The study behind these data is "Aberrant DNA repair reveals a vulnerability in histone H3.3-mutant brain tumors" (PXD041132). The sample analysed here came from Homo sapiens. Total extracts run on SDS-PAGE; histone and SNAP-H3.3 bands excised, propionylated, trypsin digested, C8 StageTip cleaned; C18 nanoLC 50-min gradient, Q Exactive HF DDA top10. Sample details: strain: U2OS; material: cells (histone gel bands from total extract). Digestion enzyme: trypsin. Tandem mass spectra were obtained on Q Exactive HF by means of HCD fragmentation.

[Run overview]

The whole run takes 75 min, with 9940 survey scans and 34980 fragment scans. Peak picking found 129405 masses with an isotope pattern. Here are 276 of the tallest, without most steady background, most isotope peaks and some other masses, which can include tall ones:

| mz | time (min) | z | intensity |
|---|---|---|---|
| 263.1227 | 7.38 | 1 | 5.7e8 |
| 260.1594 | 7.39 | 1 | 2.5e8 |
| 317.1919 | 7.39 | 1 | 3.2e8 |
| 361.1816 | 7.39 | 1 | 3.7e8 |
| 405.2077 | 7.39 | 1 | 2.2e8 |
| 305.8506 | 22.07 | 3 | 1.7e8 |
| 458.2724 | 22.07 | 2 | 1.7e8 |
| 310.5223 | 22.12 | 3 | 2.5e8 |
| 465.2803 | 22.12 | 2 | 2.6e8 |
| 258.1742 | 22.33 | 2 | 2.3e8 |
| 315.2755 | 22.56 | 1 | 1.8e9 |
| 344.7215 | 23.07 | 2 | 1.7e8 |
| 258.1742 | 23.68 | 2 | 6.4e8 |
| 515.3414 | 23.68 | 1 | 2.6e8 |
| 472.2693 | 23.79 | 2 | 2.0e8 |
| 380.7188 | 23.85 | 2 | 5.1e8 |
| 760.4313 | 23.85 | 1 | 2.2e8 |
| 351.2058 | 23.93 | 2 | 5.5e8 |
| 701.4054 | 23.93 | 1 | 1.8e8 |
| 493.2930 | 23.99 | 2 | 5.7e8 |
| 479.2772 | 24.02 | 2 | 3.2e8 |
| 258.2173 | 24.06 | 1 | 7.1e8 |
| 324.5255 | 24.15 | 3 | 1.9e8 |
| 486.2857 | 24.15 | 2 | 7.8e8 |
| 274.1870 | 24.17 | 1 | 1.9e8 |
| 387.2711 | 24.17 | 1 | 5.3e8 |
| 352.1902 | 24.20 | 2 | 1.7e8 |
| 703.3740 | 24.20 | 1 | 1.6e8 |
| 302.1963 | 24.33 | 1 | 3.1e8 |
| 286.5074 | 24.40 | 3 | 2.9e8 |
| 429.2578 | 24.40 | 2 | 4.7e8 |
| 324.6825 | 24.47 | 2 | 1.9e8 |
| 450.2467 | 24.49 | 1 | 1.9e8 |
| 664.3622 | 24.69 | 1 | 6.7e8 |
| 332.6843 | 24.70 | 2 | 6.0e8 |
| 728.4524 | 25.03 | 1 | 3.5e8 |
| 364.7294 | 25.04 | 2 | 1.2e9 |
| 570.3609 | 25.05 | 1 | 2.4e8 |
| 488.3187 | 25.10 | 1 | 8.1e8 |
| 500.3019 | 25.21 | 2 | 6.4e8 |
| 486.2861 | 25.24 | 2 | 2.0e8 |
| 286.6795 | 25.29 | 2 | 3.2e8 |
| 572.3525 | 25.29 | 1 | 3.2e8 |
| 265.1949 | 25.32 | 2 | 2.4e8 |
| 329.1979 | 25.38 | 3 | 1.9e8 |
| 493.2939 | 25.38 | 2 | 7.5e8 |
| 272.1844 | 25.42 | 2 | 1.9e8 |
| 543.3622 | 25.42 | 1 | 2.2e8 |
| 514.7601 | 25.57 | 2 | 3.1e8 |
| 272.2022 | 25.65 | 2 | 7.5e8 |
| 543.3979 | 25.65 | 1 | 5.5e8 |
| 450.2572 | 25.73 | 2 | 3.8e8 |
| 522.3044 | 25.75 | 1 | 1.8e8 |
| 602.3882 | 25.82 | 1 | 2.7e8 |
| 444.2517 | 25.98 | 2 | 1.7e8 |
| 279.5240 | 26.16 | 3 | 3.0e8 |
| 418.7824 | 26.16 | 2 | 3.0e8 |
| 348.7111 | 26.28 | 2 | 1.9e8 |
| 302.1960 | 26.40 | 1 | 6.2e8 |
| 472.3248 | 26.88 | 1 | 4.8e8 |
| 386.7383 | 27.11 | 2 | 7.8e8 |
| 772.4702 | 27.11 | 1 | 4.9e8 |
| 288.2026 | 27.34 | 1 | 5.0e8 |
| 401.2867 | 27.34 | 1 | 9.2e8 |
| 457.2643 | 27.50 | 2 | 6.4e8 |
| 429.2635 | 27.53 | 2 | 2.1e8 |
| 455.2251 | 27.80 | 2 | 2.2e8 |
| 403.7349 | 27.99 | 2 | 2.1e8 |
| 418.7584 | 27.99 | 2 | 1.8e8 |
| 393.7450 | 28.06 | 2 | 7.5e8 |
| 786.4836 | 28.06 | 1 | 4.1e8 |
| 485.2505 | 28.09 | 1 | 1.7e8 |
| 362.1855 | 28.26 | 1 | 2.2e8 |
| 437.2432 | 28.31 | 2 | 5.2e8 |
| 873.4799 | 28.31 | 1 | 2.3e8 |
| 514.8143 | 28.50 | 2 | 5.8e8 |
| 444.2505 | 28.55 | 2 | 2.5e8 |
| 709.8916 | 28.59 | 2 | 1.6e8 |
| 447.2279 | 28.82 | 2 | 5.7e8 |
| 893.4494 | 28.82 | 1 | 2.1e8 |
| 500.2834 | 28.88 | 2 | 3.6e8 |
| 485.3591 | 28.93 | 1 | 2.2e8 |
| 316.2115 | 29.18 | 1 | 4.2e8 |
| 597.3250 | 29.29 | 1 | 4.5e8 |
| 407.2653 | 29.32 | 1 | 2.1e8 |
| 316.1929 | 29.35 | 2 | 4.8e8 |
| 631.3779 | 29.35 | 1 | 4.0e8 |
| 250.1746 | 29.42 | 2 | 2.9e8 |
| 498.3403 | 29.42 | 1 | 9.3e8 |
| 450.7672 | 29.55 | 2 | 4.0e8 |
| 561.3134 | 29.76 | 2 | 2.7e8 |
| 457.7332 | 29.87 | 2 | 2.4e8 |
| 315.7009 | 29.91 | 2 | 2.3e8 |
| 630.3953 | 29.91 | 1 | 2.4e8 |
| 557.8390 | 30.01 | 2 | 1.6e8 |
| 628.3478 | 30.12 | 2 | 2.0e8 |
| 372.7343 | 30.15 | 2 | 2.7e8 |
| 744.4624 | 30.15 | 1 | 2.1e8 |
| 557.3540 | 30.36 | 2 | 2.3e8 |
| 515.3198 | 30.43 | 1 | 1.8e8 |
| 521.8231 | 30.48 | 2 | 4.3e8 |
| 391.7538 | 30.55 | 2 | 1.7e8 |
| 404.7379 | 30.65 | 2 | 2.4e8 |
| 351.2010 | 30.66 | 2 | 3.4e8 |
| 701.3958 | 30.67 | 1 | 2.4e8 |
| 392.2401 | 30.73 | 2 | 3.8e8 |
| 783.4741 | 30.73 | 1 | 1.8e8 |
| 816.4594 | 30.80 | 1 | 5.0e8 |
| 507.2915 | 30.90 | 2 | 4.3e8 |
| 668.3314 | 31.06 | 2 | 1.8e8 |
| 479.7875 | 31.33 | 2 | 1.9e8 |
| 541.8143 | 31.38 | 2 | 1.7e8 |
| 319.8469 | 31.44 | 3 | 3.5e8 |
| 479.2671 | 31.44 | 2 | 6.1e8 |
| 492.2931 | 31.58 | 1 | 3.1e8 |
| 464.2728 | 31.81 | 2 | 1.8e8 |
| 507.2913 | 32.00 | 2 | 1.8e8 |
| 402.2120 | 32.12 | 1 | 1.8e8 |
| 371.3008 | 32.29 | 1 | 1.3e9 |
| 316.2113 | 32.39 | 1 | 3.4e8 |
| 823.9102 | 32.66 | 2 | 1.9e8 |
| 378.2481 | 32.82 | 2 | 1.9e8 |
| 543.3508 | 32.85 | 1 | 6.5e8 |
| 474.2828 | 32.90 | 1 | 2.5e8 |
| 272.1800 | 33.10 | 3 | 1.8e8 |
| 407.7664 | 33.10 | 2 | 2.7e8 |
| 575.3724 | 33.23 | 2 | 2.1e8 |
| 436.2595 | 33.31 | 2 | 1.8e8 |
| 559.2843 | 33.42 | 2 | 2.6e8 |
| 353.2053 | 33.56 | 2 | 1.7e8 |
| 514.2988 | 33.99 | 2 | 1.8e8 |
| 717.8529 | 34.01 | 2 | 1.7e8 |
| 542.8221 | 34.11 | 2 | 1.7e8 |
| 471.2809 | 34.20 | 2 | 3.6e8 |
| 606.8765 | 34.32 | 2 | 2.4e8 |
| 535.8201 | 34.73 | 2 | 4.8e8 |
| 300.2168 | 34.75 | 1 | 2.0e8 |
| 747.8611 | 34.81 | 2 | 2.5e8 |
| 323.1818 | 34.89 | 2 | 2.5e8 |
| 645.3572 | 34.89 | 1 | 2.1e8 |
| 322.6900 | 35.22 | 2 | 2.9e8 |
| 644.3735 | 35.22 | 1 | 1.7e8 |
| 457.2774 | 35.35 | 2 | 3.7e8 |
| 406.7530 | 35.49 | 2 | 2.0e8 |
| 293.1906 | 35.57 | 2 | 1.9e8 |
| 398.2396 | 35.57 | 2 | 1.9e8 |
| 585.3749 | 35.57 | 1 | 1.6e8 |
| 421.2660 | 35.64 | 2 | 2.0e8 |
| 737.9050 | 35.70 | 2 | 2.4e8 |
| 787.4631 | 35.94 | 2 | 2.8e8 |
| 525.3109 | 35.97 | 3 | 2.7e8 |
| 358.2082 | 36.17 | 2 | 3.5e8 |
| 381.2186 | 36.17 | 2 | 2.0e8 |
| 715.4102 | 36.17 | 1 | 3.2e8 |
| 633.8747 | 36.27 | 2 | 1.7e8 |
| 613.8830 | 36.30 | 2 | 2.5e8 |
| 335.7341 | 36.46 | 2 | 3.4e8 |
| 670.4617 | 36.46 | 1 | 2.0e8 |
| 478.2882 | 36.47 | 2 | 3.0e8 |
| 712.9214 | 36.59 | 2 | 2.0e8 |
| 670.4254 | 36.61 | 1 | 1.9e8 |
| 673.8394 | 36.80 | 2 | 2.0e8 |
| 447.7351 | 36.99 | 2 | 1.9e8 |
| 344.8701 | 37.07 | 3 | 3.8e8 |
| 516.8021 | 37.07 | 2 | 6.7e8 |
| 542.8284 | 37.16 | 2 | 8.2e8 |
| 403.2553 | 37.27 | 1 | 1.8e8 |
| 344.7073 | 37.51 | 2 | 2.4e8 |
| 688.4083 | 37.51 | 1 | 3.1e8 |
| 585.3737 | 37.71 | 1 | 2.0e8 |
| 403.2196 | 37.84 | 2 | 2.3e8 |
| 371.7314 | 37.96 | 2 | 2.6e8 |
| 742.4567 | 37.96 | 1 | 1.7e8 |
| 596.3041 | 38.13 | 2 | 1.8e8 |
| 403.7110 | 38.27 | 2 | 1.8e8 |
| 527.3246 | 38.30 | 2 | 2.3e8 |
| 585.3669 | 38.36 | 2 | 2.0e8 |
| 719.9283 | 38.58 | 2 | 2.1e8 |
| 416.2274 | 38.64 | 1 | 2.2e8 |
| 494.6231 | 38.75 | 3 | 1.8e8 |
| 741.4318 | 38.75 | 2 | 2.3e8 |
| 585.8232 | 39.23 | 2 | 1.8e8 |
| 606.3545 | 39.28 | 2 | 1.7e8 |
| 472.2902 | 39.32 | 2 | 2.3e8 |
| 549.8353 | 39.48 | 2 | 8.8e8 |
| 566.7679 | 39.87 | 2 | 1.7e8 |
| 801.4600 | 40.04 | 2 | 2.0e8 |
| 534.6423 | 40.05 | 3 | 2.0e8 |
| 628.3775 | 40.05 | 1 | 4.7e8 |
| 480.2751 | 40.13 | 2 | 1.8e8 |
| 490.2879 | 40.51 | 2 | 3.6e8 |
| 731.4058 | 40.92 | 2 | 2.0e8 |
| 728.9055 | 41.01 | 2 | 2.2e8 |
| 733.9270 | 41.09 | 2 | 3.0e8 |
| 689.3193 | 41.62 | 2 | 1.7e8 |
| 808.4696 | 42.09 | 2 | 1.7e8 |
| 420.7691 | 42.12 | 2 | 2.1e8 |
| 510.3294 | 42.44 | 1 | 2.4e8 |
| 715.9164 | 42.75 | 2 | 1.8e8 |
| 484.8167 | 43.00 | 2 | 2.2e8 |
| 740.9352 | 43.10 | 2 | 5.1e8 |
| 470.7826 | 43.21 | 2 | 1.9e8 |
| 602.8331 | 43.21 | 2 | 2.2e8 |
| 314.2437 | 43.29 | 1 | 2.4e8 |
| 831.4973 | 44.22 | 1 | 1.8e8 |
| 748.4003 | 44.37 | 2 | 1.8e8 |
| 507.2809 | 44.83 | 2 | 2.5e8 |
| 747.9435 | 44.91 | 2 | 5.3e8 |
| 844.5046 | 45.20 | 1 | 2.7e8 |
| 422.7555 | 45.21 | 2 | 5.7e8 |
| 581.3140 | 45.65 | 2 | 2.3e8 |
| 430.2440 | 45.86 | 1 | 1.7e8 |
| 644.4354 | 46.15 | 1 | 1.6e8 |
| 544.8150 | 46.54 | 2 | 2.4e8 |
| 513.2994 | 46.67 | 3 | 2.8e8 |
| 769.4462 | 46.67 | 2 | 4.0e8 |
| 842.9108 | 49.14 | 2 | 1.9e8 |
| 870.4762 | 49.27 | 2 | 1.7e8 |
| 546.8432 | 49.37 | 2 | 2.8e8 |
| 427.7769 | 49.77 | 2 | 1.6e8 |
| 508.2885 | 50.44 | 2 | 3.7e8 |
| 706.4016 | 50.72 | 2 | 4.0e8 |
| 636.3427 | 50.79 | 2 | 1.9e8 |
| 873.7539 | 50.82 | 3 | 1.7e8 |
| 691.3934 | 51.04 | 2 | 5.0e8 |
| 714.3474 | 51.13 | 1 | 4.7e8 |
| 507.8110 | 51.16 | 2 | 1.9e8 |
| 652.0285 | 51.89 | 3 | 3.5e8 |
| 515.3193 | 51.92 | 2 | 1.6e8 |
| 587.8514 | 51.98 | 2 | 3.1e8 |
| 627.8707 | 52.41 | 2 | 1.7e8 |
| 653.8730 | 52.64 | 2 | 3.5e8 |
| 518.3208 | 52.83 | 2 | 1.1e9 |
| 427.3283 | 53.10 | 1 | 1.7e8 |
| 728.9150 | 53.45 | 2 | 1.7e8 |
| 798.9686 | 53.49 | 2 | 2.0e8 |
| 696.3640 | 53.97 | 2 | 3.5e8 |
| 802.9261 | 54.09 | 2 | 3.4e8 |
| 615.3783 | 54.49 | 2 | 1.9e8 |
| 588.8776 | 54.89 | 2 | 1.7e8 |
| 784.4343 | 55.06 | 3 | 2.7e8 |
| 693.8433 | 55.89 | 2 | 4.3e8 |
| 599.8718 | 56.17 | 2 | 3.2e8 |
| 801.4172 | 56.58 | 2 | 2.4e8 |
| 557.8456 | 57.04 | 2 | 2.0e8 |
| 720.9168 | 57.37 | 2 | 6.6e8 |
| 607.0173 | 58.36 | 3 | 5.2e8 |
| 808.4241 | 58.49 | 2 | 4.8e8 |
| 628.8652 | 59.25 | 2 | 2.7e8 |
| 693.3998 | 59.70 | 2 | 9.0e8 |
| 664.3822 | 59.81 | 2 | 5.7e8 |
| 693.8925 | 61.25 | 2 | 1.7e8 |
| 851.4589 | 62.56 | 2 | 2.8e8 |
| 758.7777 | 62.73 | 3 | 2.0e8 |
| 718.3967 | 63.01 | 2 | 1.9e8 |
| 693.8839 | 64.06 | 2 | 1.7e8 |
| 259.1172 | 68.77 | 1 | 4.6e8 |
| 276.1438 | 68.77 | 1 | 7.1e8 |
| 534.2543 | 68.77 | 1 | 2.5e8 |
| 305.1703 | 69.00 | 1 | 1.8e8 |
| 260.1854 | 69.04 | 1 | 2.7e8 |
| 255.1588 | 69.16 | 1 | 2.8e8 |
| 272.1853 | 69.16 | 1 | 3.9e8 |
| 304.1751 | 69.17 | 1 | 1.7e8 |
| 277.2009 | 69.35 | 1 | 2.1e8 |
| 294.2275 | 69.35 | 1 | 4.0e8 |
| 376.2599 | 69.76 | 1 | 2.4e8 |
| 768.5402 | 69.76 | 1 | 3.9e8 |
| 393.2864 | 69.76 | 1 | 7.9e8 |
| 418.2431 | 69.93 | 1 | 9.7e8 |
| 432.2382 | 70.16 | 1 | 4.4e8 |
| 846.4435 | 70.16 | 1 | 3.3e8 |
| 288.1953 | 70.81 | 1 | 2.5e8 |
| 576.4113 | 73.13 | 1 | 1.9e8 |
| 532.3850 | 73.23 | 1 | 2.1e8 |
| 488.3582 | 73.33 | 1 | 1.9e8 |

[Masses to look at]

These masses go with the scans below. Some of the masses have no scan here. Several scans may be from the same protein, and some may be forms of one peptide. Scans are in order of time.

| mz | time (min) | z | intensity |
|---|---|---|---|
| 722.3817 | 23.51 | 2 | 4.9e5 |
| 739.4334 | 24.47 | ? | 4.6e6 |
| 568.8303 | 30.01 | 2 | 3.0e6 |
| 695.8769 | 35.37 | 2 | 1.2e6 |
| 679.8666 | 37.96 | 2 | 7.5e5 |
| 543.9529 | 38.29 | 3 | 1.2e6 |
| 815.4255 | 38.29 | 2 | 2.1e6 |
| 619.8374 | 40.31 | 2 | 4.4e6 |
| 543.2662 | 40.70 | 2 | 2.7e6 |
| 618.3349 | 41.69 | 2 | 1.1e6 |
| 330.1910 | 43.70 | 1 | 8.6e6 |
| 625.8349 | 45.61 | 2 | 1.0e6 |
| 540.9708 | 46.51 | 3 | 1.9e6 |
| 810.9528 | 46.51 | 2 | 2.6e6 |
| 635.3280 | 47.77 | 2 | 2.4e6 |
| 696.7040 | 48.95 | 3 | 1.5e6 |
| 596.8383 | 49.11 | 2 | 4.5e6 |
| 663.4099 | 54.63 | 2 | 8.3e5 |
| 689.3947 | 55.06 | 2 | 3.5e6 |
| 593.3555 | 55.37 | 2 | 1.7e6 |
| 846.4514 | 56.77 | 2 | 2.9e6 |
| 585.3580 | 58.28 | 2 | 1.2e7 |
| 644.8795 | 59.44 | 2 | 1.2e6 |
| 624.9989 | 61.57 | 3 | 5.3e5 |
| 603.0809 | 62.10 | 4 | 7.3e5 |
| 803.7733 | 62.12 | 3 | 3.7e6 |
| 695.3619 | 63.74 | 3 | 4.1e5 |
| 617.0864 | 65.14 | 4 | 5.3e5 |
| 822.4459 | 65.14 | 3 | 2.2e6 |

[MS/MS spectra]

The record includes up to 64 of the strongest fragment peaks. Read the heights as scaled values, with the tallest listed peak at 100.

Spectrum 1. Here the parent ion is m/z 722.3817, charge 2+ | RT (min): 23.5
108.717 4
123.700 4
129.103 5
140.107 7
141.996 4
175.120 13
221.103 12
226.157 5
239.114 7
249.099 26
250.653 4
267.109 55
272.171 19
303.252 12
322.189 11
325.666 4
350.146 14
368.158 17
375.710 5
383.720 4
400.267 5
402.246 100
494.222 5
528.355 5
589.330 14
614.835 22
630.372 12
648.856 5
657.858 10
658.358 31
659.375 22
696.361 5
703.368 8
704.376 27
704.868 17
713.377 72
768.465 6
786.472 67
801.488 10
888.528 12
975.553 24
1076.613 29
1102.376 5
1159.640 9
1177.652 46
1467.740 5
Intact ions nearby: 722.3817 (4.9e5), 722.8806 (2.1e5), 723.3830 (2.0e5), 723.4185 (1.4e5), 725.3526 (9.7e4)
Explained peaks:
y1 +R: 175.120
y2 +P: 272.171
y3 +K: 400.267
y4 +K: 528.355
y7 +SVS: 801.488
y8 +S: 888.528
y9 +S: 975.553
y10 +T: 1076.613
y11 +T: 1177.652
y11++: 589.330
y12++ +H: 657.858
b2 +EH: 267.109
b3 +T: 368.158
y11-H2O: 1159.640
y12-H2O++: 648.856
b2-H2O: 249.099
b3-H2O: 350.146
a2: 239.114
p-H2O++: 713.377
Leading candidate: EHTTSSSVSKKPR
Estimated confidence: 0.99
Runners-up: none in contention

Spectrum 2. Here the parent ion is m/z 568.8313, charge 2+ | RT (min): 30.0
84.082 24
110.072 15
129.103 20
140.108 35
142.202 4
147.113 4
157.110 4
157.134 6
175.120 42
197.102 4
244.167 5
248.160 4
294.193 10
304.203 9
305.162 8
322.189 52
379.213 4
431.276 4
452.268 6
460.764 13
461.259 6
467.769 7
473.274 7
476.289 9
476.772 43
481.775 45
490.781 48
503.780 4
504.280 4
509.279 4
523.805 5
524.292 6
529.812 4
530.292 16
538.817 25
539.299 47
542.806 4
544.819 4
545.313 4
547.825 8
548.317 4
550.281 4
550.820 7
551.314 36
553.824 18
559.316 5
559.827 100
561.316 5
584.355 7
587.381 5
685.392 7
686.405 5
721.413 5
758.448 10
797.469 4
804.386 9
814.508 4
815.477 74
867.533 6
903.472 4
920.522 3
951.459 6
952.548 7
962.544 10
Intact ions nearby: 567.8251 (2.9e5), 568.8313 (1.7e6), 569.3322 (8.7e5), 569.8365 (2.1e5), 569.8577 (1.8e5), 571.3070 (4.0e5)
Explained peaks: none
Leading candidate: unknown

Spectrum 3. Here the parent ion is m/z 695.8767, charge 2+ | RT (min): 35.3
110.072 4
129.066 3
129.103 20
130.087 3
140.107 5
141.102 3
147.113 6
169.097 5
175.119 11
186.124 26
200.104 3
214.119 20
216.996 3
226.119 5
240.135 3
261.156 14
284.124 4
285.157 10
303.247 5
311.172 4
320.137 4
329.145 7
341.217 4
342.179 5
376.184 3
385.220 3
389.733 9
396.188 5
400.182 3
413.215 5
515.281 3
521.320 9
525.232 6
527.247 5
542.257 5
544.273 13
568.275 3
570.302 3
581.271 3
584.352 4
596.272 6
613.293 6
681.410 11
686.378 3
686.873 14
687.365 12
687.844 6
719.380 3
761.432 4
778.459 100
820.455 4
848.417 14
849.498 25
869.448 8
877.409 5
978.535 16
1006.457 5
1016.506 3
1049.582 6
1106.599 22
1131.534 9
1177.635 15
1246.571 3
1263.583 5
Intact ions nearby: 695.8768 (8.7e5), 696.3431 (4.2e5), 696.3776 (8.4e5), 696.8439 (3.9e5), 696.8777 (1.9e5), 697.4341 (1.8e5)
Explained peaks:
y1 +R: 175.119
y4 +PQK(+56.03): 584.352
y5 +P: 681.410
y6 +P: 778.459
y6++: 389.733
y7 +A: 849.498
y8 +E: 978.535
y9 +A: 1049.582
y10 +G: 1106.599
y11 +A: 1177.635
b2 +NV: 214.119
b3 +A: 285.157
b4 +G: 342.179
b5 +A: 413.215
b6 +E: 542.257
b7 +A: 613.293
y6-NH3: 761.432
b5-NH3: 396.188
b6-NH3: 525.232
b7-NH3: 596.272
a2: 186.124
a5: 385.220
p-H2O++: 686.873
p-NH3++: 687.365
int(AG): 129.066
int(AP-CO): 141.102
int(AP): 169.097
int(AGA): 200.104
int(PQ): 226.119
int(AGAE): 329.145
Leading candidate: NVAGAEAPPPQK(+56.03)R
Estimated confidence: 0.90
Runners-up: none in contention

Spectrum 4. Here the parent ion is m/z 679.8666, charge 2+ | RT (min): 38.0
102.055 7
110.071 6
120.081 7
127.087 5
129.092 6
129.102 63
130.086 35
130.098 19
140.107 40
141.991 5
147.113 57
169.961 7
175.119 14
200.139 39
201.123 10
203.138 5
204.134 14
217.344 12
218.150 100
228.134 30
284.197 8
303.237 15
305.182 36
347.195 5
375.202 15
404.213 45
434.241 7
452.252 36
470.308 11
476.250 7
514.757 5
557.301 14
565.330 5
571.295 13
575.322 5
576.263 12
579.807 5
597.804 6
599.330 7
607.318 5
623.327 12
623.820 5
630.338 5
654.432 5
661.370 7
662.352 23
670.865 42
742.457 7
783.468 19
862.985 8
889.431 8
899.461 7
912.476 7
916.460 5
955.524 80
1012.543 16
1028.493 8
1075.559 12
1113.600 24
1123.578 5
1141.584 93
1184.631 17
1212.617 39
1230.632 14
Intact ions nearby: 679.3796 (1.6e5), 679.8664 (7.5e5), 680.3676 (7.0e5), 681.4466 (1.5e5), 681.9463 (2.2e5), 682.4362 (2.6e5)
Explained peaks:
y1 +K: 147.113
y2 +A: 218.150
y3 +E: 347.195
y4 +G: 404.213
y6 +GD: 576.263
y8 +K(+56.03)E: 889.431
y10++ +IR: 579.807
y11++ +S: 623.327
b2 +LS: 201.123
b4 +IR: 470.308
b5 +K(+56.03): 654.432
b6 +E: 783.468
b8 +GD: 955.524
b9 +G: 1012.543
b10 +E: 1141.584
b10++: 571.295
b11 +A: 1212.617
y1-H2O: 129.102
y1-NH3: 130.086
y2-H2O: 200.139
y9-NH3: 1028.493
y9-NH3++: 514.757
b10-H2O: 1123.578
b11-H2O++: 597.804
a11: 1184.631
p-H2O++: 670.865
imm(E): 102.055
Leading candidate: LSIRK(+56.03)EGDGEAK
Estimated confidence: 0.90
Runners-up: none in contention

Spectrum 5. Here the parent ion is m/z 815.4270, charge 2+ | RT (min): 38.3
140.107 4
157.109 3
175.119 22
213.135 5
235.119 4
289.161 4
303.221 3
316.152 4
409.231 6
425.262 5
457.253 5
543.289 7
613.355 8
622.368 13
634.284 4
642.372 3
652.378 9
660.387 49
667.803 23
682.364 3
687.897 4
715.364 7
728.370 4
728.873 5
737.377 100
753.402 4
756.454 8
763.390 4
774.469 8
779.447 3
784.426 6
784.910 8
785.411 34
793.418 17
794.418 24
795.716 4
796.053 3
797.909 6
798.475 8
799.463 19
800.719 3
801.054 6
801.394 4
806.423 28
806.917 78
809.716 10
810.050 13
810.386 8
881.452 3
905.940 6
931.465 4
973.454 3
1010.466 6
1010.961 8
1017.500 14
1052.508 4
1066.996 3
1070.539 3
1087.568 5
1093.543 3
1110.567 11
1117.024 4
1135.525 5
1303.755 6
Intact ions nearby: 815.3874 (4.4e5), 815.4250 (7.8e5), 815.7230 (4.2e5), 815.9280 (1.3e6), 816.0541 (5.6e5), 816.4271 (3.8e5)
Explained peaks:
y1 +R: 175.119
y3 +GG: 289.161
y6 +PAR: 613.355
y10: 1087.568
b3 +(+42.01)-TTA: 316.152
b5 +AR: 543.289
b9: 1017.500
b14++: 728.370
y1-H2O: 157.109
y10-NH3: 1070.539
p-H2O++: 806.423
p-NH3++: 806.917
b14++ 13C: 728.873
Leading candidate: (+42.01)-TTAARPTFEPARGGR
Estimated confidence: 0.90
Runners-up: none in contention

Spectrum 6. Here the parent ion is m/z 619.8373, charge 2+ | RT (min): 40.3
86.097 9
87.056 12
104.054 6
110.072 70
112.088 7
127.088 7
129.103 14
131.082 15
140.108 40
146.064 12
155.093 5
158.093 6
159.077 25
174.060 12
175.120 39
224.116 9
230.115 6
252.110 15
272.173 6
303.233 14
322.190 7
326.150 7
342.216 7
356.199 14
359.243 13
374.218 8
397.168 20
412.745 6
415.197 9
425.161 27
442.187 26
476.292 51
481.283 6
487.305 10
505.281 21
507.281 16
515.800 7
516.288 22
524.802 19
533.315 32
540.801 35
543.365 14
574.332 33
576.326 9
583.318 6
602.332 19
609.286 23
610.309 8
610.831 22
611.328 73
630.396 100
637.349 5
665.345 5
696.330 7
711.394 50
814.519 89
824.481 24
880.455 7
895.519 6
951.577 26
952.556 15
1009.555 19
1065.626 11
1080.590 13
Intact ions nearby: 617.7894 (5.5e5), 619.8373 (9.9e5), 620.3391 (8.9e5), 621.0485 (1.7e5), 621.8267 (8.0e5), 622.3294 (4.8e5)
Explained peaks:
y1 +R: 175.120
y4 +AGA: 374.218
y5 +L: 487.305
y6 +S: 574.332
y7 +H: 711.394
y7++: 356.199
y8 +L: 824.481
y8++: 412.745
y9 +A: 895.519
y10 +G: 952.556
y11 +G: 1009.555
y11++: 505.281
y12 +A: 1080.590
y12++: 540.801
y13++ +A: 576.326
b2 +SA: 159.077
b3 +A: 230.115
b6 +GGA: 415.197
b8 +LH: 665.345
y1-NH3: 158.093
b5-H2O: 326.150
a2: 131.082
a8: 637.349
p-H2O++: 610.831
p-NH3++: 611.328
int(ALH): 322.190
imm(L/I): 86.097
imm(H): 110.072
imm(R-NH3): 112.088
Leading candidate: SAAGGALHSLAGAR
Estimated confidence: 0.90
Runners-up: none in contention

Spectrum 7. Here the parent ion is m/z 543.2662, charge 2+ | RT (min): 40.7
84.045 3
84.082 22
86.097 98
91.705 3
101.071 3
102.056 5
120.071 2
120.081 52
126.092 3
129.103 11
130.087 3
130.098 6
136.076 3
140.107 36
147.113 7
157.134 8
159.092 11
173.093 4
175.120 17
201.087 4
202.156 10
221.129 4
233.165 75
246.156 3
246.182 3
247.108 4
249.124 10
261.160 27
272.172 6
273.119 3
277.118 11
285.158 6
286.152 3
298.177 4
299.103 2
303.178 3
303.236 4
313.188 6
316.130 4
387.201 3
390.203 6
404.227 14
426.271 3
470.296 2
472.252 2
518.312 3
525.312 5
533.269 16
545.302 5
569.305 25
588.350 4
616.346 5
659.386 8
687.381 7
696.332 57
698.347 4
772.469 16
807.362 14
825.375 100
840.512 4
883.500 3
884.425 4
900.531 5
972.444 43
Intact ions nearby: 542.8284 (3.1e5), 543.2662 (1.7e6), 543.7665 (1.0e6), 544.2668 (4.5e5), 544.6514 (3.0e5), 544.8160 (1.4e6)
Explained peaks:
y1 +R: 175.120
y2 +Q: 303.178
y3 +T: 404.227
y4 +E: 533.269
y5 +Y: 696.332
y6 +E: 825.375
y7 +F: 972.444
b2 +IF: 261.160
b3 +E: 390.203
y2-NH3: 286.152
y3-NH3: 387.201
y6-H2O: 807.362
a2: 233.165
int(FE-CO): 249.124
int(FE): 277.118
imm(E-H2O): 84.045
imm(L/I): 86.097
imm(Q): 101.071
imm(E): 102.056
imm(F): 120.081
imm(Y): 136.076
Leading candidate: IFEYETQR
Estimated confidence: 0.99
Runners-up: none in contention

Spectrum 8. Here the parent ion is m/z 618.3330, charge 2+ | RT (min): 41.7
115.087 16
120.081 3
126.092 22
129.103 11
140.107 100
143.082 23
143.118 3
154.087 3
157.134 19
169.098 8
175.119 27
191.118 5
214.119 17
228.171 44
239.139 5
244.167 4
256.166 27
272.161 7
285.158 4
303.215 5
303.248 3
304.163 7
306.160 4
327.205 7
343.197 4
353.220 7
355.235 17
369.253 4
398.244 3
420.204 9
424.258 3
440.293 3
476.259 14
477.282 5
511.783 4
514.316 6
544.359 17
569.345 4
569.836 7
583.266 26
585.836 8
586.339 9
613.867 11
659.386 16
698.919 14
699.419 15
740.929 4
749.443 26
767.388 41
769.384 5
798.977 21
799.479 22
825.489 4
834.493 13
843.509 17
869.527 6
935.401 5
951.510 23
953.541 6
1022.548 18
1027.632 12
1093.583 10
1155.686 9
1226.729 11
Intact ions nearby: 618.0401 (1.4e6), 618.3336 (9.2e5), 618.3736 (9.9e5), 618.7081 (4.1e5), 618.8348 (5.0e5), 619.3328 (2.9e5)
Explained peaks:
y1 +R: 175.119
y2 +M: 306.160
y3 +N: 420.204
y4 +Y: 583.266
y5 +K(+56.03): 767.388
y6 +K(+56.03): 951.510
y6++: 476.259
y7 +A: 1022.548
y7++: 511.783
y8 +A: 1093.583
b2 +AA: 143.082
b3 +A: 214.119
b4 +A: 285.158
b6++ +K(+56.03)K(+56.03): 327.205
a2: 115.087
int(AAAK(+56.03)): 398.244
Leading candidate: AAAAK(+56.03)K(+56.03)YNMR
Estimated confidence: 0.90
Runners-up: none in contention

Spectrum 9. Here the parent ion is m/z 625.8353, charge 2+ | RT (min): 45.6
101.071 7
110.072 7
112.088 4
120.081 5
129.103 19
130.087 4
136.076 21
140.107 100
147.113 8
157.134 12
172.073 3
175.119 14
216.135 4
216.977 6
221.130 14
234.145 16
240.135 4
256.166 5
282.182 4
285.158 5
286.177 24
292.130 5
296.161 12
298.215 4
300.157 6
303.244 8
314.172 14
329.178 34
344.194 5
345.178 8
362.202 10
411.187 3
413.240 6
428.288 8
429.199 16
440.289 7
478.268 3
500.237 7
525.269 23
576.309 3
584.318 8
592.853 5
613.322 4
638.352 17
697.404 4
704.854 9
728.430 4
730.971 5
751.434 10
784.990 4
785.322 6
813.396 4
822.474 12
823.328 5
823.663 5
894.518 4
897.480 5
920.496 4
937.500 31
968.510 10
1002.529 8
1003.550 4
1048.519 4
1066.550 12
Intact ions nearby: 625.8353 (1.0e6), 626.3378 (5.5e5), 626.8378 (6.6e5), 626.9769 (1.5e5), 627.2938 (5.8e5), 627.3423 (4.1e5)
Explained peaks:
y1 +K: 147.113
y2 +S: 234.145
y3 +Q: 362.202
y4 +Y: 525.269
y5 +L: 638.352
y6 +L: 751.434
y7 +A: 822.474
y8 +D: 937.500
y9 +E: 1066.550
b2 +K(+56.03)E: 314.172
b3 +D: 429.199
b4 +A: 500.237
b5 +L: 613.322
y1-H2O: 129.103
y1-NH3: 130.087
y2-H2O: 216.135
y3-H2O: 344.194
y3-NH3: 345.178
b2-H2O: 296.161
b3-H2O: 411.187
a1: 157.134
a2: 286.177
int(YQ): 292.130
int(ALL): 298.215
int(DAL): 300.157
int(DALL): 413.240
imm(Q): 101.071
imm(Y): 136.076
Leading candidate: K(+56.03)EDALLYQSK
Estimated confidence: 0.85
Runners-up: none in contention

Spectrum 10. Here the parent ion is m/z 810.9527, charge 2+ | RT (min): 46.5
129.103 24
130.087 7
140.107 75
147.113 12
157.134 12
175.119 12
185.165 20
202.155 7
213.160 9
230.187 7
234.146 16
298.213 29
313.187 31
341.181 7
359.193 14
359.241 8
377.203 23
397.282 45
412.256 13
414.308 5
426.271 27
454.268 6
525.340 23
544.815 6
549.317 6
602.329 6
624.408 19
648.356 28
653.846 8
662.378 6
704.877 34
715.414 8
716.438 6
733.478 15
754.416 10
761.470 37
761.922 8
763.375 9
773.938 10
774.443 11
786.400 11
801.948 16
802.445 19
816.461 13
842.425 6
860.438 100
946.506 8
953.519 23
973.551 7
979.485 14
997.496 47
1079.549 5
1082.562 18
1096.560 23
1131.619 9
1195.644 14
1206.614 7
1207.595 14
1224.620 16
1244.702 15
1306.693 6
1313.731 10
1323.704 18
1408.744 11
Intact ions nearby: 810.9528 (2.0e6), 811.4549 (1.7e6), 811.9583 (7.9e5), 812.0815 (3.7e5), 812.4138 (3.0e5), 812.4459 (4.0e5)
Explained peaks:
y1 +R: 175.119
y2 +K(+56.03): 359.241
y4 +NE: 602.329
y5 +L: 715.414
y6 +T: 816.461
y7 +H: 953.519
y8 +E: 1082.562
y9 +I: 1195.644
y10 +Q: 1323.704
y11++ +K(+56.03): 754.416
b2 +LK(+56.03): 298.213
b3 +Q: 426.271
y10-NH3++: 653.846
p-H2O++: 801.948
p-NH3++: 802.445
Leading candidate: LK(+56.03)QIEHTLNEK(+56.03)R
Estimated confidence: 0.90
Runners-up: none in contention

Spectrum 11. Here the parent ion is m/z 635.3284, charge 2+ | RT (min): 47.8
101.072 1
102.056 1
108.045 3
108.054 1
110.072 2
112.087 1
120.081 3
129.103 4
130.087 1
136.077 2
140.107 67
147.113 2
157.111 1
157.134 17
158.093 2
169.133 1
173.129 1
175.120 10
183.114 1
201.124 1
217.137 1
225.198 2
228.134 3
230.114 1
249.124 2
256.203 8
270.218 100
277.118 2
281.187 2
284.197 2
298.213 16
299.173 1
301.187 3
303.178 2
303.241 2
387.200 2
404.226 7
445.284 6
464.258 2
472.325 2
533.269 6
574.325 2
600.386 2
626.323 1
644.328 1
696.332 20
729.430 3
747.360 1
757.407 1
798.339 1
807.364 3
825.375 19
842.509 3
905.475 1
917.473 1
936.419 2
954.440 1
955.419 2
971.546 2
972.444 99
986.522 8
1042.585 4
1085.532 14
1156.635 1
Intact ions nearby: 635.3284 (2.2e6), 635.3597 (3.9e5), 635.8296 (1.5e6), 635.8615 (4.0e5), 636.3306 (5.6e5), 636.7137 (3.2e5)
Compared with scan 7, this peptide measures about 184.12 Da heavier. Recurring here: scan 7's y1, y2, y3, y4, y5, y6 and y7. Shifted by that mass: scan 7's b2 to 445.284 (b3 here), b3 to 574.325 (b4 here).
Explained peaks:
y1 +R: 175.120
y2 +Q: 303.178
y3 +T: 404.226
y4 +E: 533.269
y5 +Y: 696.332
y6 +E: 825.375
y7 +F: 972.444
y8 +I: 1085.532
b2 +K(+56.03)I: 298.213
b3 +F: 445.284
b4 +E: 574.325
y1-H2O: 157.111
y1-NH3: 158.093
y3-NH3: 387.200
y6-H2O: 807.364
y7-H2O: 954.440
y7-NH3: 955.419
b2-NH3: 281.187
a1: 157.134
a2: 270.218
p-H2O++: 626.323
int(TQ): 230.114
int(FE-CO): 249.124
int(FE): 277.118
imm(Q): 101.072
imm(E): 102.056
imm(R-NH3): 112.087
imm(F): 120.081
imm(Y): 136.077
Leading candidate: K(+56.03)IFEYETQR
Estimated confidence: 0.90
Runners-up: none in contention

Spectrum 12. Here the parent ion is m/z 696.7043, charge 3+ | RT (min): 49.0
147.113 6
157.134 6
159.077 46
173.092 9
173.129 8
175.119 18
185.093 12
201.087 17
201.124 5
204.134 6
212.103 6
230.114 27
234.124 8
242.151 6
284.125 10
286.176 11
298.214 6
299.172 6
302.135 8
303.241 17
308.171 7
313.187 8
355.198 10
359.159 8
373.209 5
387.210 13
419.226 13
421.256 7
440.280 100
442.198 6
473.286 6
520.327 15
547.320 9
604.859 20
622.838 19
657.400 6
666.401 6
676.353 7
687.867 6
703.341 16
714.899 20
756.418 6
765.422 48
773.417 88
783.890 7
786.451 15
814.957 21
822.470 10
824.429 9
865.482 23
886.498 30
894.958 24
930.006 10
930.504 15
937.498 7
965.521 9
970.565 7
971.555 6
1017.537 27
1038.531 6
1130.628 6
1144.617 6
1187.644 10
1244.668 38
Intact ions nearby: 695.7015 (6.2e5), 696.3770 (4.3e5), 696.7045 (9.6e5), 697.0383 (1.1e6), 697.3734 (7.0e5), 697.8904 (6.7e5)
Explained peaks:
y1 +K: 147.113
y2 +G: 204.134
y4 +SQ: 419.226
y5 +K: 547.320
y7 +PE: 773.417
y7++: 387.210
y8 +L: 886.498
y9 +M: 1017.537
y10 +I: 1130.628
y11 +G: 1187.644
y12 +G: 1244.668
y12++: 622.838
y13++ +K(+56.03): 714.899
y14++ +T: 765.422
y15++ +V: 814.957
y16++ +T: 865.482
y17++ +E: 930.006
y18++ +A: 965.521
b2 +SA: 159.077
b3 +A: 230.114
b4 +E: 359.159
y14-H2O++: 756.418
b3-H2O: 212.103
b5-H2O: 442.198
int(AE-CO): 173.092
int(TV-CO): 173.129
int(AE): 201.087
int(TV): 201.124
int(K(+56.03)G): 242.151
int(AET-H2O): 284.125
int(TK(+56.03)): 286.176
int(K(+56.03)GG): 299.172
int(AET): 302.135
int(PEK): 355.198
y17++ 13C: 930.504
Leading candidate: SAAETVTK(+56.03)GGIMLPEKSQGK
Estimated confidence: 0.90
Runners-up: none in contention

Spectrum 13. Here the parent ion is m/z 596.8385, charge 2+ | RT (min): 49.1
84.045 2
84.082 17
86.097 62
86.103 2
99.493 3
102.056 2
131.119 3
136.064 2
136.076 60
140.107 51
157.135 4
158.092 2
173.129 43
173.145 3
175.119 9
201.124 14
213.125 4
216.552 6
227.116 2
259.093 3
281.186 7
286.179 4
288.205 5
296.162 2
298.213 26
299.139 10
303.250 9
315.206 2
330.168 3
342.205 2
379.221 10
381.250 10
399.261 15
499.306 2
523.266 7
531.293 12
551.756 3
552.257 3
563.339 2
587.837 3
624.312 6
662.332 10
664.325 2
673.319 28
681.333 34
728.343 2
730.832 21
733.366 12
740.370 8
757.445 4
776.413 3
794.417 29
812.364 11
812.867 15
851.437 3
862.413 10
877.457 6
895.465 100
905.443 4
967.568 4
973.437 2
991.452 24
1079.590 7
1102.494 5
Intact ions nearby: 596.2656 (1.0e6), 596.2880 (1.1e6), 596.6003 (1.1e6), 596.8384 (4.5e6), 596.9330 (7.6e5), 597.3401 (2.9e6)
Explained peaks:
y1 +R: 175.119
y5: 523.266
y6 +T: 624.312
y7 +G: 681.333
y8 +L: 794.417
y9 +T: 895.465
y10 +K(+56.03): 1079.590
b2 +IK(+56.03): 298.213
b3 +T: 399.261
y1-NH3: 158.092
y8-H2O: 776.413
y9-H2O: 877.457
y10-H2O++: 531.293
b2-NH3: 281.186
b3-H2O: 381.250
p-H2O++: 587.837
int(K(+56.03)T): 286.179
imm(L/I): 86.097
Leading candidate: IK(+56.03)TLGTGSFGR
Estimated confidence: 0.90
Runners-up: none in contention

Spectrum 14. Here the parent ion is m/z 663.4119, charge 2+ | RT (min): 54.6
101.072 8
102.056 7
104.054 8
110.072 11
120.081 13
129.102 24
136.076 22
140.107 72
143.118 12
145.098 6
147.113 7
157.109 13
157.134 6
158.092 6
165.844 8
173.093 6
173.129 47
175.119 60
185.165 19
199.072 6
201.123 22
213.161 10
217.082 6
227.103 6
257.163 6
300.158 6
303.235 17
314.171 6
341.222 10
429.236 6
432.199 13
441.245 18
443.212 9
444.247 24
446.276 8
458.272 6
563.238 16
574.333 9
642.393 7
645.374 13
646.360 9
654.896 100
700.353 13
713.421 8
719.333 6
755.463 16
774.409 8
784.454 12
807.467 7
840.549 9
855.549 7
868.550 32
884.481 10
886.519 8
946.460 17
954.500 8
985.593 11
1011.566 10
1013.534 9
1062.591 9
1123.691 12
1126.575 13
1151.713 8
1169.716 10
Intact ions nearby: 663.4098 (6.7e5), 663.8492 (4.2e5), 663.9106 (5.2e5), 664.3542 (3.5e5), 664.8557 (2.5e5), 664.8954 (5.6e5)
Explained peaks:
y1 +R: 175.119
y4 +PSV: 458.272
y6 +AL: 642.393
y8 +ML: 886.519
y9 +V: 985.593
y10 +K(+56.03): 1169.716
b6: 755.463
b7 +L: 868.550
b10 +PSV: 1151.713
y1-H2O: 157.109
y1-NH3: 158.092
y2-NH3: 257.163
y4-NH3: 441.245
a7: 840.549
p-NH3++: 654.896
imm(M): 104.054
Leading candidate: RK(+56.03)VMLALPSVR
Estimated confidence: 0.90
Runners-up: none in contention

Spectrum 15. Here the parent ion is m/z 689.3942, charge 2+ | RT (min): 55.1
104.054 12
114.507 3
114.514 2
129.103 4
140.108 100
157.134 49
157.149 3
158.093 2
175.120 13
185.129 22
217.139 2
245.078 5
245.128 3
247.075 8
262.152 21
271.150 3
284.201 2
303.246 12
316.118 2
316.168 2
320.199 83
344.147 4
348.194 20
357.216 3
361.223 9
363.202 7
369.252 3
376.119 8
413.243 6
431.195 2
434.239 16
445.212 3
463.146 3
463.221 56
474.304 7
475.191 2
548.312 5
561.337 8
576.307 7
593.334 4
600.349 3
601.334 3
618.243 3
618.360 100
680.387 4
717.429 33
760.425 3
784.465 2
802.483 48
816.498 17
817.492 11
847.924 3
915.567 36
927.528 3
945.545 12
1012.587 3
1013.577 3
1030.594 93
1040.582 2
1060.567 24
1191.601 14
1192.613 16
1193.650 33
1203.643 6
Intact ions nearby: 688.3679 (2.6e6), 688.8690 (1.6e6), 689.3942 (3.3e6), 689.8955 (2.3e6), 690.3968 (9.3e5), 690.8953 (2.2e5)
Explained peaks:
y1 +R: 175.120
y2 +S: 262.152
y3 +V: 361.223
y4 +L: 474.304
y5 +S: 561.337
y6 +G: 618.360
y7 +K(+56.03): 802.483
y8 +L: 915.567
y9 +D: 1030.594
y10 +Y: 1193.650
b2 +K(+56.03)Y: 348.194
b3 +D: 463.221
b4 +L: 576.307
b5 +K(+56.03): 760.425
y1-NH3: 158.093
y2-NH3: 245.128
y6-H2O: 600.349
y6-NH3: 601.334
y7-H2O: 784.465
y9-H2O: 1012.587
y9-NH3: 1013.577
b3-H2O: 445.212
b10-H2O++: 593.334
a1: 157.134
a2: 320.199
a4: 548.312
p-H2O++: 680.387
int(GSLV): 357.216
int(DLK(+56.03)): 413.243
Leading candidate: K(+56.03)YDLK(+56.03)GSLVSR
Estimated confidence: 0.85
Runners-up: (+56.03)-KYDLK(+56.03)GSLVSR [0.05]
Localization is not certain.

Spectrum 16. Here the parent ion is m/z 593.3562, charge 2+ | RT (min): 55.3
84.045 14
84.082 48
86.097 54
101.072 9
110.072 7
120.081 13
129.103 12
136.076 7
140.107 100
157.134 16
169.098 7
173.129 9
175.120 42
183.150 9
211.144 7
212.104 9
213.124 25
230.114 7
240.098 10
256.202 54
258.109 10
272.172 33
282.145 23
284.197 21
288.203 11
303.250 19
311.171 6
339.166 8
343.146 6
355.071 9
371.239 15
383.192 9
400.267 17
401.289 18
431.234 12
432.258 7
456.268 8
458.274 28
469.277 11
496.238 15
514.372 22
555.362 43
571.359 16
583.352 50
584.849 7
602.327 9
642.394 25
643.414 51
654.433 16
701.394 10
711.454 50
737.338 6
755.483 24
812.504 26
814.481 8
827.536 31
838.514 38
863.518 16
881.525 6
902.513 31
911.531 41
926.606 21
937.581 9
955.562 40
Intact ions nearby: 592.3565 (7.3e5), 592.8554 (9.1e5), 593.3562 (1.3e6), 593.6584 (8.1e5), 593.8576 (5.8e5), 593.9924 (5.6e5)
Relative to scan 14, the neutral mass is about 140.11 Da lighter. The peaks in common include that scan's y1, y4 and y6.
Explained peaks:
y1 +R: 175.120
y4 +PSV: 458.274
y5 +L: 571.359
y6 +A: 642.394
y7 +L: 755.483
y8 +M(+15.99): 902.513
b2 +K(+56.03)V: 284.197
b3 +M(+15.99): 431.234
y8-CH4SO: 838.514
y9-CH4SO: 937.581
a1: 157.134
a2: 256.202
p-NH3++: 584.849
imm(L/I): 86.097
Leading candidate: K(+56.03)VM(+15.99)LALPSVR
Estimated confidence: 0.90
Runners-up: none in contention

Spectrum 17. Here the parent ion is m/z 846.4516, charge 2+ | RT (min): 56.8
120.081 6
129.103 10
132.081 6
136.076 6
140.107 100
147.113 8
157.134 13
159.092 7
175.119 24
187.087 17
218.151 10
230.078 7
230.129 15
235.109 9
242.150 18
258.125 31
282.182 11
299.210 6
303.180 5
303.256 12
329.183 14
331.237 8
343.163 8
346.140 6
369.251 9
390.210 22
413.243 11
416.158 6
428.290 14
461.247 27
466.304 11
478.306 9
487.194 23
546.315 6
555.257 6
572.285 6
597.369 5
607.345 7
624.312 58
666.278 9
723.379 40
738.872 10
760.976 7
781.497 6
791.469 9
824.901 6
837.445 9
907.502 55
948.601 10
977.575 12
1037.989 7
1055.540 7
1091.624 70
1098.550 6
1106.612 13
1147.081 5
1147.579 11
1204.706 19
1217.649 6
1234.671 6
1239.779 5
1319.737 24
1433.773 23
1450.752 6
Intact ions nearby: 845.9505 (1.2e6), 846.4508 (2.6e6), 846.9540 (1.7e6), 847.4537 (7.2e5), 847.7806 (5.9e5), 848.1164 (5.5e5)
Explained peaks:
y1 +K: 147.113
y2 +A: 218.151
y3 +L: 331.237
y4 +F: 478.306
y5 +E: 607.345
y6 +K(+56.03): 791.469
y8 +SV: 977.575
y9 +E: 1106.612
y10 +Q: 1234.671
y12 +SE: 1450.752
b2 +K(+56.03)G: 242.150
b3 +S: 329.183
y1-H2O: 129.103
y10-NH3: 1217.649
a1: 157.134
p-H2O++: 837.445
imm(F): 120.081
Leading candidate: K(+56.03)GSEQESVK(+56.03)EFLAK
Estimated confidence: 0.90
Runners-up: none in contention

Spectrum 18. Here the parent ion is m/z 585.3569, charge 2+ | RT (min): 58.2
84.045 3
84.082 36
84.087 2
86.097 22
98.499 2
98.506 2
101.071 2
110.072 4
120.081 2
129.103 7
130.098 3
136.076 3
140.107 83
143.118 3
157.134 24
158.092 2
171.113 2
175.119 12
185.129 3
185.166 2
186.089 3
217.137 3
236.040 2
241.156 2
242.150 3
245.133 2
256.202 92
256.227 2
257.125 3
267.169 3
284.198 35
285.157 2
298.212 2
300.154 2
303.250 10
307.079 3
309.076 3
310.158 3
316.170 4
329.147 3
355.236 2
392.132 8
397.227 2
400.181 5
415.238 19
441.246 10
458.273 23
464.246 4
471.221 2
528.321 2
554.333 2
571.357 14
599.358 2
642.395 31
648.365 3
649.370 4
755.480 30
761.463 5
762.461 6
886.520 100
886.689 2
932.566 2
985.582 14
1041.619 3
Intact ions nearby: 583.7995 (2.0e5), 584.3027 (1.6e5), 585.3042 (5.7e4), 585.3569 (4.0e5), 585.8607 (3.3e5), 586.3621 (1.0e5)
Against scan 16, this peptide measures about 16.00 Da lighter. Shared peaks include that scan's b2, y1, y4, y5, y6 and y7. Shifted by that mass: that scan's b3 to 415.238, y8 to 886.520.
Explained peaks:
y1 +R: 175.119
y4 +PSV: 458.273
y5 +L: 571.357
y6 +A: 642.395
y7 +L: 755.480
y8 +M: 886.520
y9 +V: 985.582
b2 +K(+56.03)V: 284.198
b3 +M: 415.238
b4 +L: 528.321
b5 +A: 599.358
y1-NH3: 158.092
y4-NH3: 441.246
y5-NH3: 554.333
b2-NH3: 267.169
b3-H2O: 397.227
a1: 157.134
a2: 256.202
int(LA): 185.129
int(ML-CO): 217.137
int(ML): 245.133
int(LAL): 298.212
int(MLA): 316.170
imm(L/I): 86.097
Leading candidate: K(+56.03)VMLALPSVR
Estimated confidence: 0.85
Runners-up: none in contention

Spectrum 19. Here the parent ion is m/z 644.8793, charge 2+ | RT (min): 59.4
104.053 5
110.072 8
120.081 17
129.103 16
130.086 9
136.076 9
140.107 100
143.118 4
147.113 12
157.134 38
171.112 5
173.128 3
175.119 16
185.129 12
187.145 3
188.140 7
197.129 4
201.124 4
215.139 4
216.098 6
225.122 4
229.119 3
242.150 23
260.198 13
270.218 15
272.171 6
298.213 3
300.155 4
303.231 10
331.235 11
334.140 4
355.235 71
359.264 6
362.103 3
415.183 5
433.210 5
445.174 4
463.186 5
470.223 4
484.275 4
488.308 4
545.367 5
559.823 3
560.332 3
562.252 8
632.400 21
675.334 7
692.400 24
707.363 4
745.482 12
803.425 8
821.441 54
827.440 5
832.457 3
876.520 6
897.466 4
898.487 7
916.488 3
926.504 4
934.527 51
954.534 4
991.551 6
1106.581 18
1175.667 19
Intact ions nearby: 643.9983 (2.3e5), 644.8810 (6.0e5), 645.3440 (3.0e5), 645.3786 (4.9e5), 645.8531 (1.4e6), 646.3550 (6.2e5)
Explained peaks:
y1 +K: 147.113
y2 +L: 260.198
y3 +V: 359.264
y4 +E: 488.308
y6 +GF: 692.400
y7 +E: 821.441
y8 +I: 934.527
y9++ +K(+56.03): 559.823
y10 +G: 1175.667
b2 +IG: 171.112
b3 +K(+56.03): 355.235
y1-H2O: 129.103
y1-NH3: 130.086
y7-H2O: 803.425
a2: 143.118
int(IEG): 300.155
int(EGF): 334.140
int(GFEV): 433.210
int(EGFE): 463.186
int(GK(+56.03)IE): 484.275
imm(F): 120.081
Leading candidate: IGK(+56.03)IEGFEVLK
Estimated confidence: 0.90
Runners-up: none in contention

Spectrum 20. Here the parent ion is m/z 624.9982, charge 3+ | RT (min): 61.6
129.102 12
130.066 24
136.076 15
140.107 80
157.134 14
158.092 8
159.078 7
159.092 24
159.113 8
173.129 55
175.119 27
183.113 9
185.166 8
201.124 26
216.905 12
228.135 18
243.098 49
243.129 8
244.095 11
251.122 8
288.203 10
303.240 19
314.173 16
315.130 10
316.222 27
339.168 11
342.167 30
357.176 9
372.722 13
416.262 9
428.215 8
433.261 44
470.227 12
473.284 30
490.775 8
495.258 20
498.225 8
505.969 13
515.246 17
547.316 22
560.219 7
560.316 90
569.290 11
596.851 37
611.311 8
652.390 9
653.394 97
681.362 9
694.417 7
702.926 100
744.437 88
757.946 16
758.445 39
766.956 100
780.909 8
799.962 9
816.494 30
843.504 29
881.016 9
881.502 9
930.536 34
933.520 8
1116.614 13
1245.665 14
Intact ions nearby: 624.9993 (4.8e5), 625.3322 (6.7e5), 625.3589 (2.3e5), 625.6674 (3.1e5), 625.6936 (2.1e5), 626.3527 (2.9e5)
Explained peaks:
y1 +R: 175.119
y2 +I: 288.203
y3 +Q: 416.262
y4 +G: 473.284
y5 +S: 560.316
y6 +K(+56.03): 744.437
y6++: 372.722
y7 +V: 843.504
y8 +S: 930.536
y9 +W: 1116.614
y10 +E: 1245.665
b2 +SL: 201.124
b5 +ENA: 515.246
y1-NH3: 158.092
b2-H2O: 183.113
a2: 173.129
int(AIE): 314.173
int(ENA): 315.130
int(LEN-H2O): 339.168
int(LEN): 357.176
int(LENA): 428.215
imm(W): 159.092
Leading candidate: SLENAIEWSVK(+56.03)SGQIR
Estimated confidence: 0.90
Runners-up: none in contention

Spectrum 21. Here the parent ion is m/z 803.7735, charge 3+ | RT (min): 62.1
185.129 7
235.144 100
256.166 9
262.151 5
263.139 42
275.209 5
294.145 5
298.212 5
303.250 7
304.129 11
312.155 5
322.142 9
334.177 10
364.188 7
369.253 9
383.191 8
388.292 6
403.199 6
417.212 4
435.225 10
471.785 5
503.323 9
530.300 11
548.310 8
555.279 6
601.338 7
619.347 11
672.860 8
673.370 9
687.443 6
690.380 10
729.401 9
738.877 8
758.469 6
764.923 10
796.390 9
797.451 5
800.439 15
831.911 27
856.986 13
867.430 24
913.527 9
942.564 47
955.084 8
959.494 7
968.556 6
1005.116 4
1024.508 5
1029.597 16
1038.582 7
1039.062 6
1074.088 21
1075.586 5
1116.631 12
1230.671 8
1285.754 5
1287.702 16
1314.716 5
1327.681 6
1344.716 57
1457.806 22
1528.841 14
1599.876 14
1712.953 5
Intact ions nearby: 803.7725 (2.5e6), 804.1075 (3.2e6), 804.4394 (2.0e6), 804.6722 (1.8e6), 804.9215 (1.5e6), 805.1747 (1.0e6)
Explained peaks:
y2 +KK: 275.209
y3 +I: 388.292
y4 +D: 503.323
y5 +K(+56.03): 687.443
y6 +A: 758.469
y8 +PS: 942.564
y8++: 471.785
y9 +S: 1029.597
y10 +S: 1116.631
y11 +N: 1230.671
y12 +G: 1287.702
y13 +G: 1344.716
y13++: 672.860
y14 +L: 1457.806
y14++: 729.401
y15 +A: 1528.841
y15++: 764.923
y16 +A: 1599.876
y16++: 800.439
y17 +L: 1712.953
y17++: 856.986
y18++ +L: 913.527
y20++ +SY: 1038.582
y21++ +A: 1074.088
b2 +YV: 263.139
b3 +A: 334.177
y13-NH3: 1327.681
b4-H2O: 403.199
a2: 235.144
int(LA): 185.129
int(AK(+56.03)): 256.166
int(LLA): 298.212
int(ASY-H2O): 304.129
int(ASY): 322.142
int(SYL): 364.188
int(LLAA): 369.253
int(ASYL): 435.225
int(PSAK(+56.03)D): 555.279
Leading candidate: YVASYLLAALGGNSSPSAK(+56.03)DIKK
Estimated confidence: 0.90
Runners-up: none in contention

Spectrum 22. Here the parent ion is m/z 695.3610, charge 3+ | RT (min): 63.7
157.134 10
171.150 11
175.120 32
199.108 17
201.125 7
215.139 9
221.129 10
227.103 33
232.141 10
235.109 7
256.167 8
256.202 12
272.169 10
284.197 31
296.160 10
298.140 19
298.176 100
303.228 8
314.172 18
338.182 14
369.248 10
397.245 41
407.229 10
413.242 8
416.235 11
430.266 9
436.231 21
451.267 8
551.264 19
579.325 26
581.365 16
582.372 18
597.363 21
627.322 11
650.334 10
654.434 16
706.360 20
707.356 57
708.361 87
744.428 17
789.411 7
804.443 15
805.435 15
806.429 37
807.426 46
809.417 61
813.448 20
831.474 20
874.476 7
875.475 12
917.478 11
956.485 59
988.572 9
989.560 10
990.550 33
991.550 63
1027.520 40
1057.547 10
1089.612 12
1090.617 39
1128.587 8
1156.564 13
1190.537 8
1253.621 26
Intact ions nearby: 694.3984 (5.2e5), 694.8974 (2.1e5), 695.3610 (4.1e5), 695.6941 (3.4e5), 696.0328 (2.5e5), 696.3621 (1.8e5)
Explained peaks:
y1 +R: 175.120
y2 +Y: 338.182
y3 +L: 451.267
y4 +Q: 579.325
y5 +E: 708.361
y6 +T: 809.417
y7 +F: 956.485
y8 +A: 1027.520
y9 +E: 1156.564
y10 +P: 1253.621
b2 +VK(+56.03): 284.197
b3 +E: 413.242
b4 +K(+56.03): 597.363
b5 +F: 744.428
b6++ +S: 416.235
b8 +PE: 1057.547
b9 +A: 1128.587
b6-H2O: 813.448
b6-H2O++: 407.229
a2: 256.202
int(PEA): 298.140
Leading candidate: VK(+56.03)EK(+56.03)FSPEAFTEQLYR
Estimated confidence: 0.75
Runners-up: none in contention

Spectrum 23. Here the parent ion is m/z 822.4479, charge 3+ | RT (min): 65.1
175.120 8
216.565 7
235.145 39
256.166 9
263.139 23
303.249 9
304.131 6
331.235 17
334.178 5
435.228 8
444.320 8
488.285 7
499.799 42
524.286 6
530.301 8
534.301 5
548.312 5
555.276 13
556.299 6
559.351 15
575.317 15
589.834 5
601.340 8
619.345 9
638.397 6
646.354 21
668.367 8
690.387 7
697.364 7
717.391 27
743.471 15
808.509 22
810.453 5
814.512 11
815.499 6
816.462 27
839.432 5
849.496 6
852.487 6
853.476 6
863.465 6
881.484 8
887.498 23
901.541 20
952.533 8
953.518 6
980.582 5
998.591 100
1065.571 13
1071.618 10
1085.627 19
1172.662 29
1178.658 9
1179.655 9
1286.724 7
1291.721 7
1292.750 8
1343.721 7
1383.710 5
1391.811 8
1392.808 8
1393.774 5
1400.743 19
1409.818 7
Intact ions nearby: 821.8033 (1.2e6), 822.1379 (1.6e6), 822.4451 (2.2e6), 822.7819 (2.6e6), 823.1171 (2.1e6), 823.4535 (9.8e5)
Relative to scan 21, the neutral mass is about 56.02 Da heavier. Recurring here: that scan's b2 and b3. Shifted by that mass: scan 21's y2 to 331.235, y3 to 444.320, y4 to 559.351, y5 to 743.471, y8 to 998.591.
Explained peaks:
y2 +K(+56.03)K: 331.235
y3 +I: 444.320
y4 +D: 559.351
y5 +K(+56.03): 743.471
y6 +A: 814.512
y7 +S: 901.541
y8 +P: 998.591
y8++: 499.799
y9 +S: 1085.627
y10 +S: 1172.662
y11 +N: 1286.724
y12 +G: 1343.721
y13 +G: 1400.743
b2 +YV: 263.139
b3 +A: 334.178
b6 +SYL: 697.364
b7 +L: 810.453
b8 +A: 881.484
b9 +A: 952.533
b12 +LGG: 1179.655
y8-H2O: 980.582
y13-NH3: 1383.710
b8-H2O: 863.465
a2: 235.145
p-H2O+++: 816.462
int(AK(+56.03)): 256.166
int(ASYL): 435.228
int(PSAK(+56.03)DI): 668.367
Leading candidate: YVASYLLAALGGNSSPSAK(+56.03)DIK(+56.03)K
Estimated confidence: 0.90
Runners-up: none in contention

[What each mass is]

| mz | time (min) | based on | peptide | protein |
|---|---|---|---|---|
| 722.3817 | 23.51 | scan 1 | EHTTSSSVSKKPR | CWC15 |
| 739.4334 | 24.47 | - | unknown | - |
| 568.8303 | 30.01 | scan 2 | unknown | - |
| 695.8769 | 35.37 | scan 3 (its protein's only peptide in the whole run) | NVAGAEAPPPQK(+56.03)R | METTL1 (rests on one peptide) |
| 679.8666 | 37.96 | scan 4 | LSIRK(+56.03)EGDGEAK | OXCT1 |
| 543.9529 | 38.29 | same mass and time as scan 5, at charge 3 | (+42.01)-TTAARPTFEPARGGR | CWC15 |
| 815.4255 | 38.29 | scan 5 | (+42.01)-TTAARPTFEPARGGR | CWC15 |
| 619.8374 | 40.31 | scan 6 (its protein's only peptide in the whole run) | SAAGGALHSLAGAR | PEX10 (rests on one peptide) |
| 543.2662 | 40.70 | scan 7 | IFEYETQR | EMD |
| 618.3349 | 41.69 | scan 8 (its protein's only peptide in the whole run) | AAAAK(+56.03)K(+56.03)YNMR | NDUFB8 (rests on one peptide) |
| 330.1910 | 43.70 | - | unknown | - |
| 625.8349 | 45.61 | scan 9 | K(+56.03)EDALLYQSK | EMD |
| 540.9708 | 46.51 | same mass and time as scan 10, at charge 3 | LK(+56.03)QIEHTLNEK(+56.03)R | PRKACA (or a close relative) |
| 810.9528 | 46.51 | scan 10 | LK(+56.03)QIEHTLNEK(+56.03)R | PRKACA (or a close relative) |
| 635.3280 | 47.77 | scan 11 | K(+56.03)IFEYETQR | EMD |
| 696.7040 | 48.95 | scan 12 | SAAETVTK(+56.03)GGIMLPEKSQGK | HSPE1 |
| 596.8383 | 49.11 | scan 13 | IK(+56.03)TLGTGSFGR | PRKACA |
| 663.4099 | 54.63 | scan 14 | RK(+56.03)VMLALPSVR | PPP1R7 |
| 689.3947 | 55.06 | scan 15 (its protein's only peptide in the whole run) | K(+56.03)YDLK(+56.03)GSLVSR (site uncertain) | PIP4K2C (rests on one peptide) |
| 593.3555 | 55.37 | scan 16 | K(+56.03)VM(+15.99)LALPSVR | PPP1R7 |
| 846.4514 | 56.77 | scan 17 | K(+56.03)GSEQESVK(+56.03)EFLAK | PRKACA |
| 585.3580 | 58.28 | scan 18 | K(+56.03)VMLALPSVR | PPP1R7 |
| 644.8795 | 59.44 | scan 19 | IGK(+56.03)IEGFEVLK | PPP1R7 |
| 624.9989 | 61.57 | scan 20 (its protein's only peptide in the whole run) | SLENAIEWSVK(+56.03)SGQIR | PPME1 (rests on one peptide) |
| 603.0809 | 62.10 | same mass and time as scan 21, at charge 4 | YVASYLLAALGGNSSPSAK(+56.03)DIKK | RPLP2 |
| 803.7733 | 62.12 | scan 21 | YVASYLLAALGGNSSPSAK(+56.03)DIKK | RPLP2 |
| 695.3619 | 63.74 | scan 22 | VK(+56.03)EK(+56.03)FSPEAFTEQLYR (uncertain) | ALG2, if the peptide is right |
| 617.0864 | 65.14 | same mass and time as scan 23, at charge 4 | YVASYLLAALGGNSSPSAK(+56.03)DIK(+56.03)K | RPLP2 |
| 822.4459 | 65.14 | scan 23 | YVASYLLAALGGNSSPSAK(+56.03)DIK(+56.03)K | RPLP2 |

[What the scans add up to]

- Scans 1 and 5: 2 peptides of Spliceosome-associated protein CWC15 homolog (CWC15, Q9P013). These scans cover residues 2-16 and 82-94 of its 229 residues.
- Scans 7, 9 and 11: 3 peptides of Emerin (EMD, P50402). These scans cover residues 37-45 and 79-88 of its 254 residues.
- Scans 10, 13 and 17: 3 peptides of cAMP-dependent protein kinase catalytic subunit alpha (PRKACA, P17612). These scans cover residues 9-22, 47-57 and 83-94 of its 351 residues. 1 of the peptides could also come from a close relative.
- Scans 14, 16, 18 and 19: 3 peptides of Protein phosphatase 1 regulatory subunit 7 (PPP1R7, Q15435). These scans cover residues 88-98 and 341-351 of its 360 residues.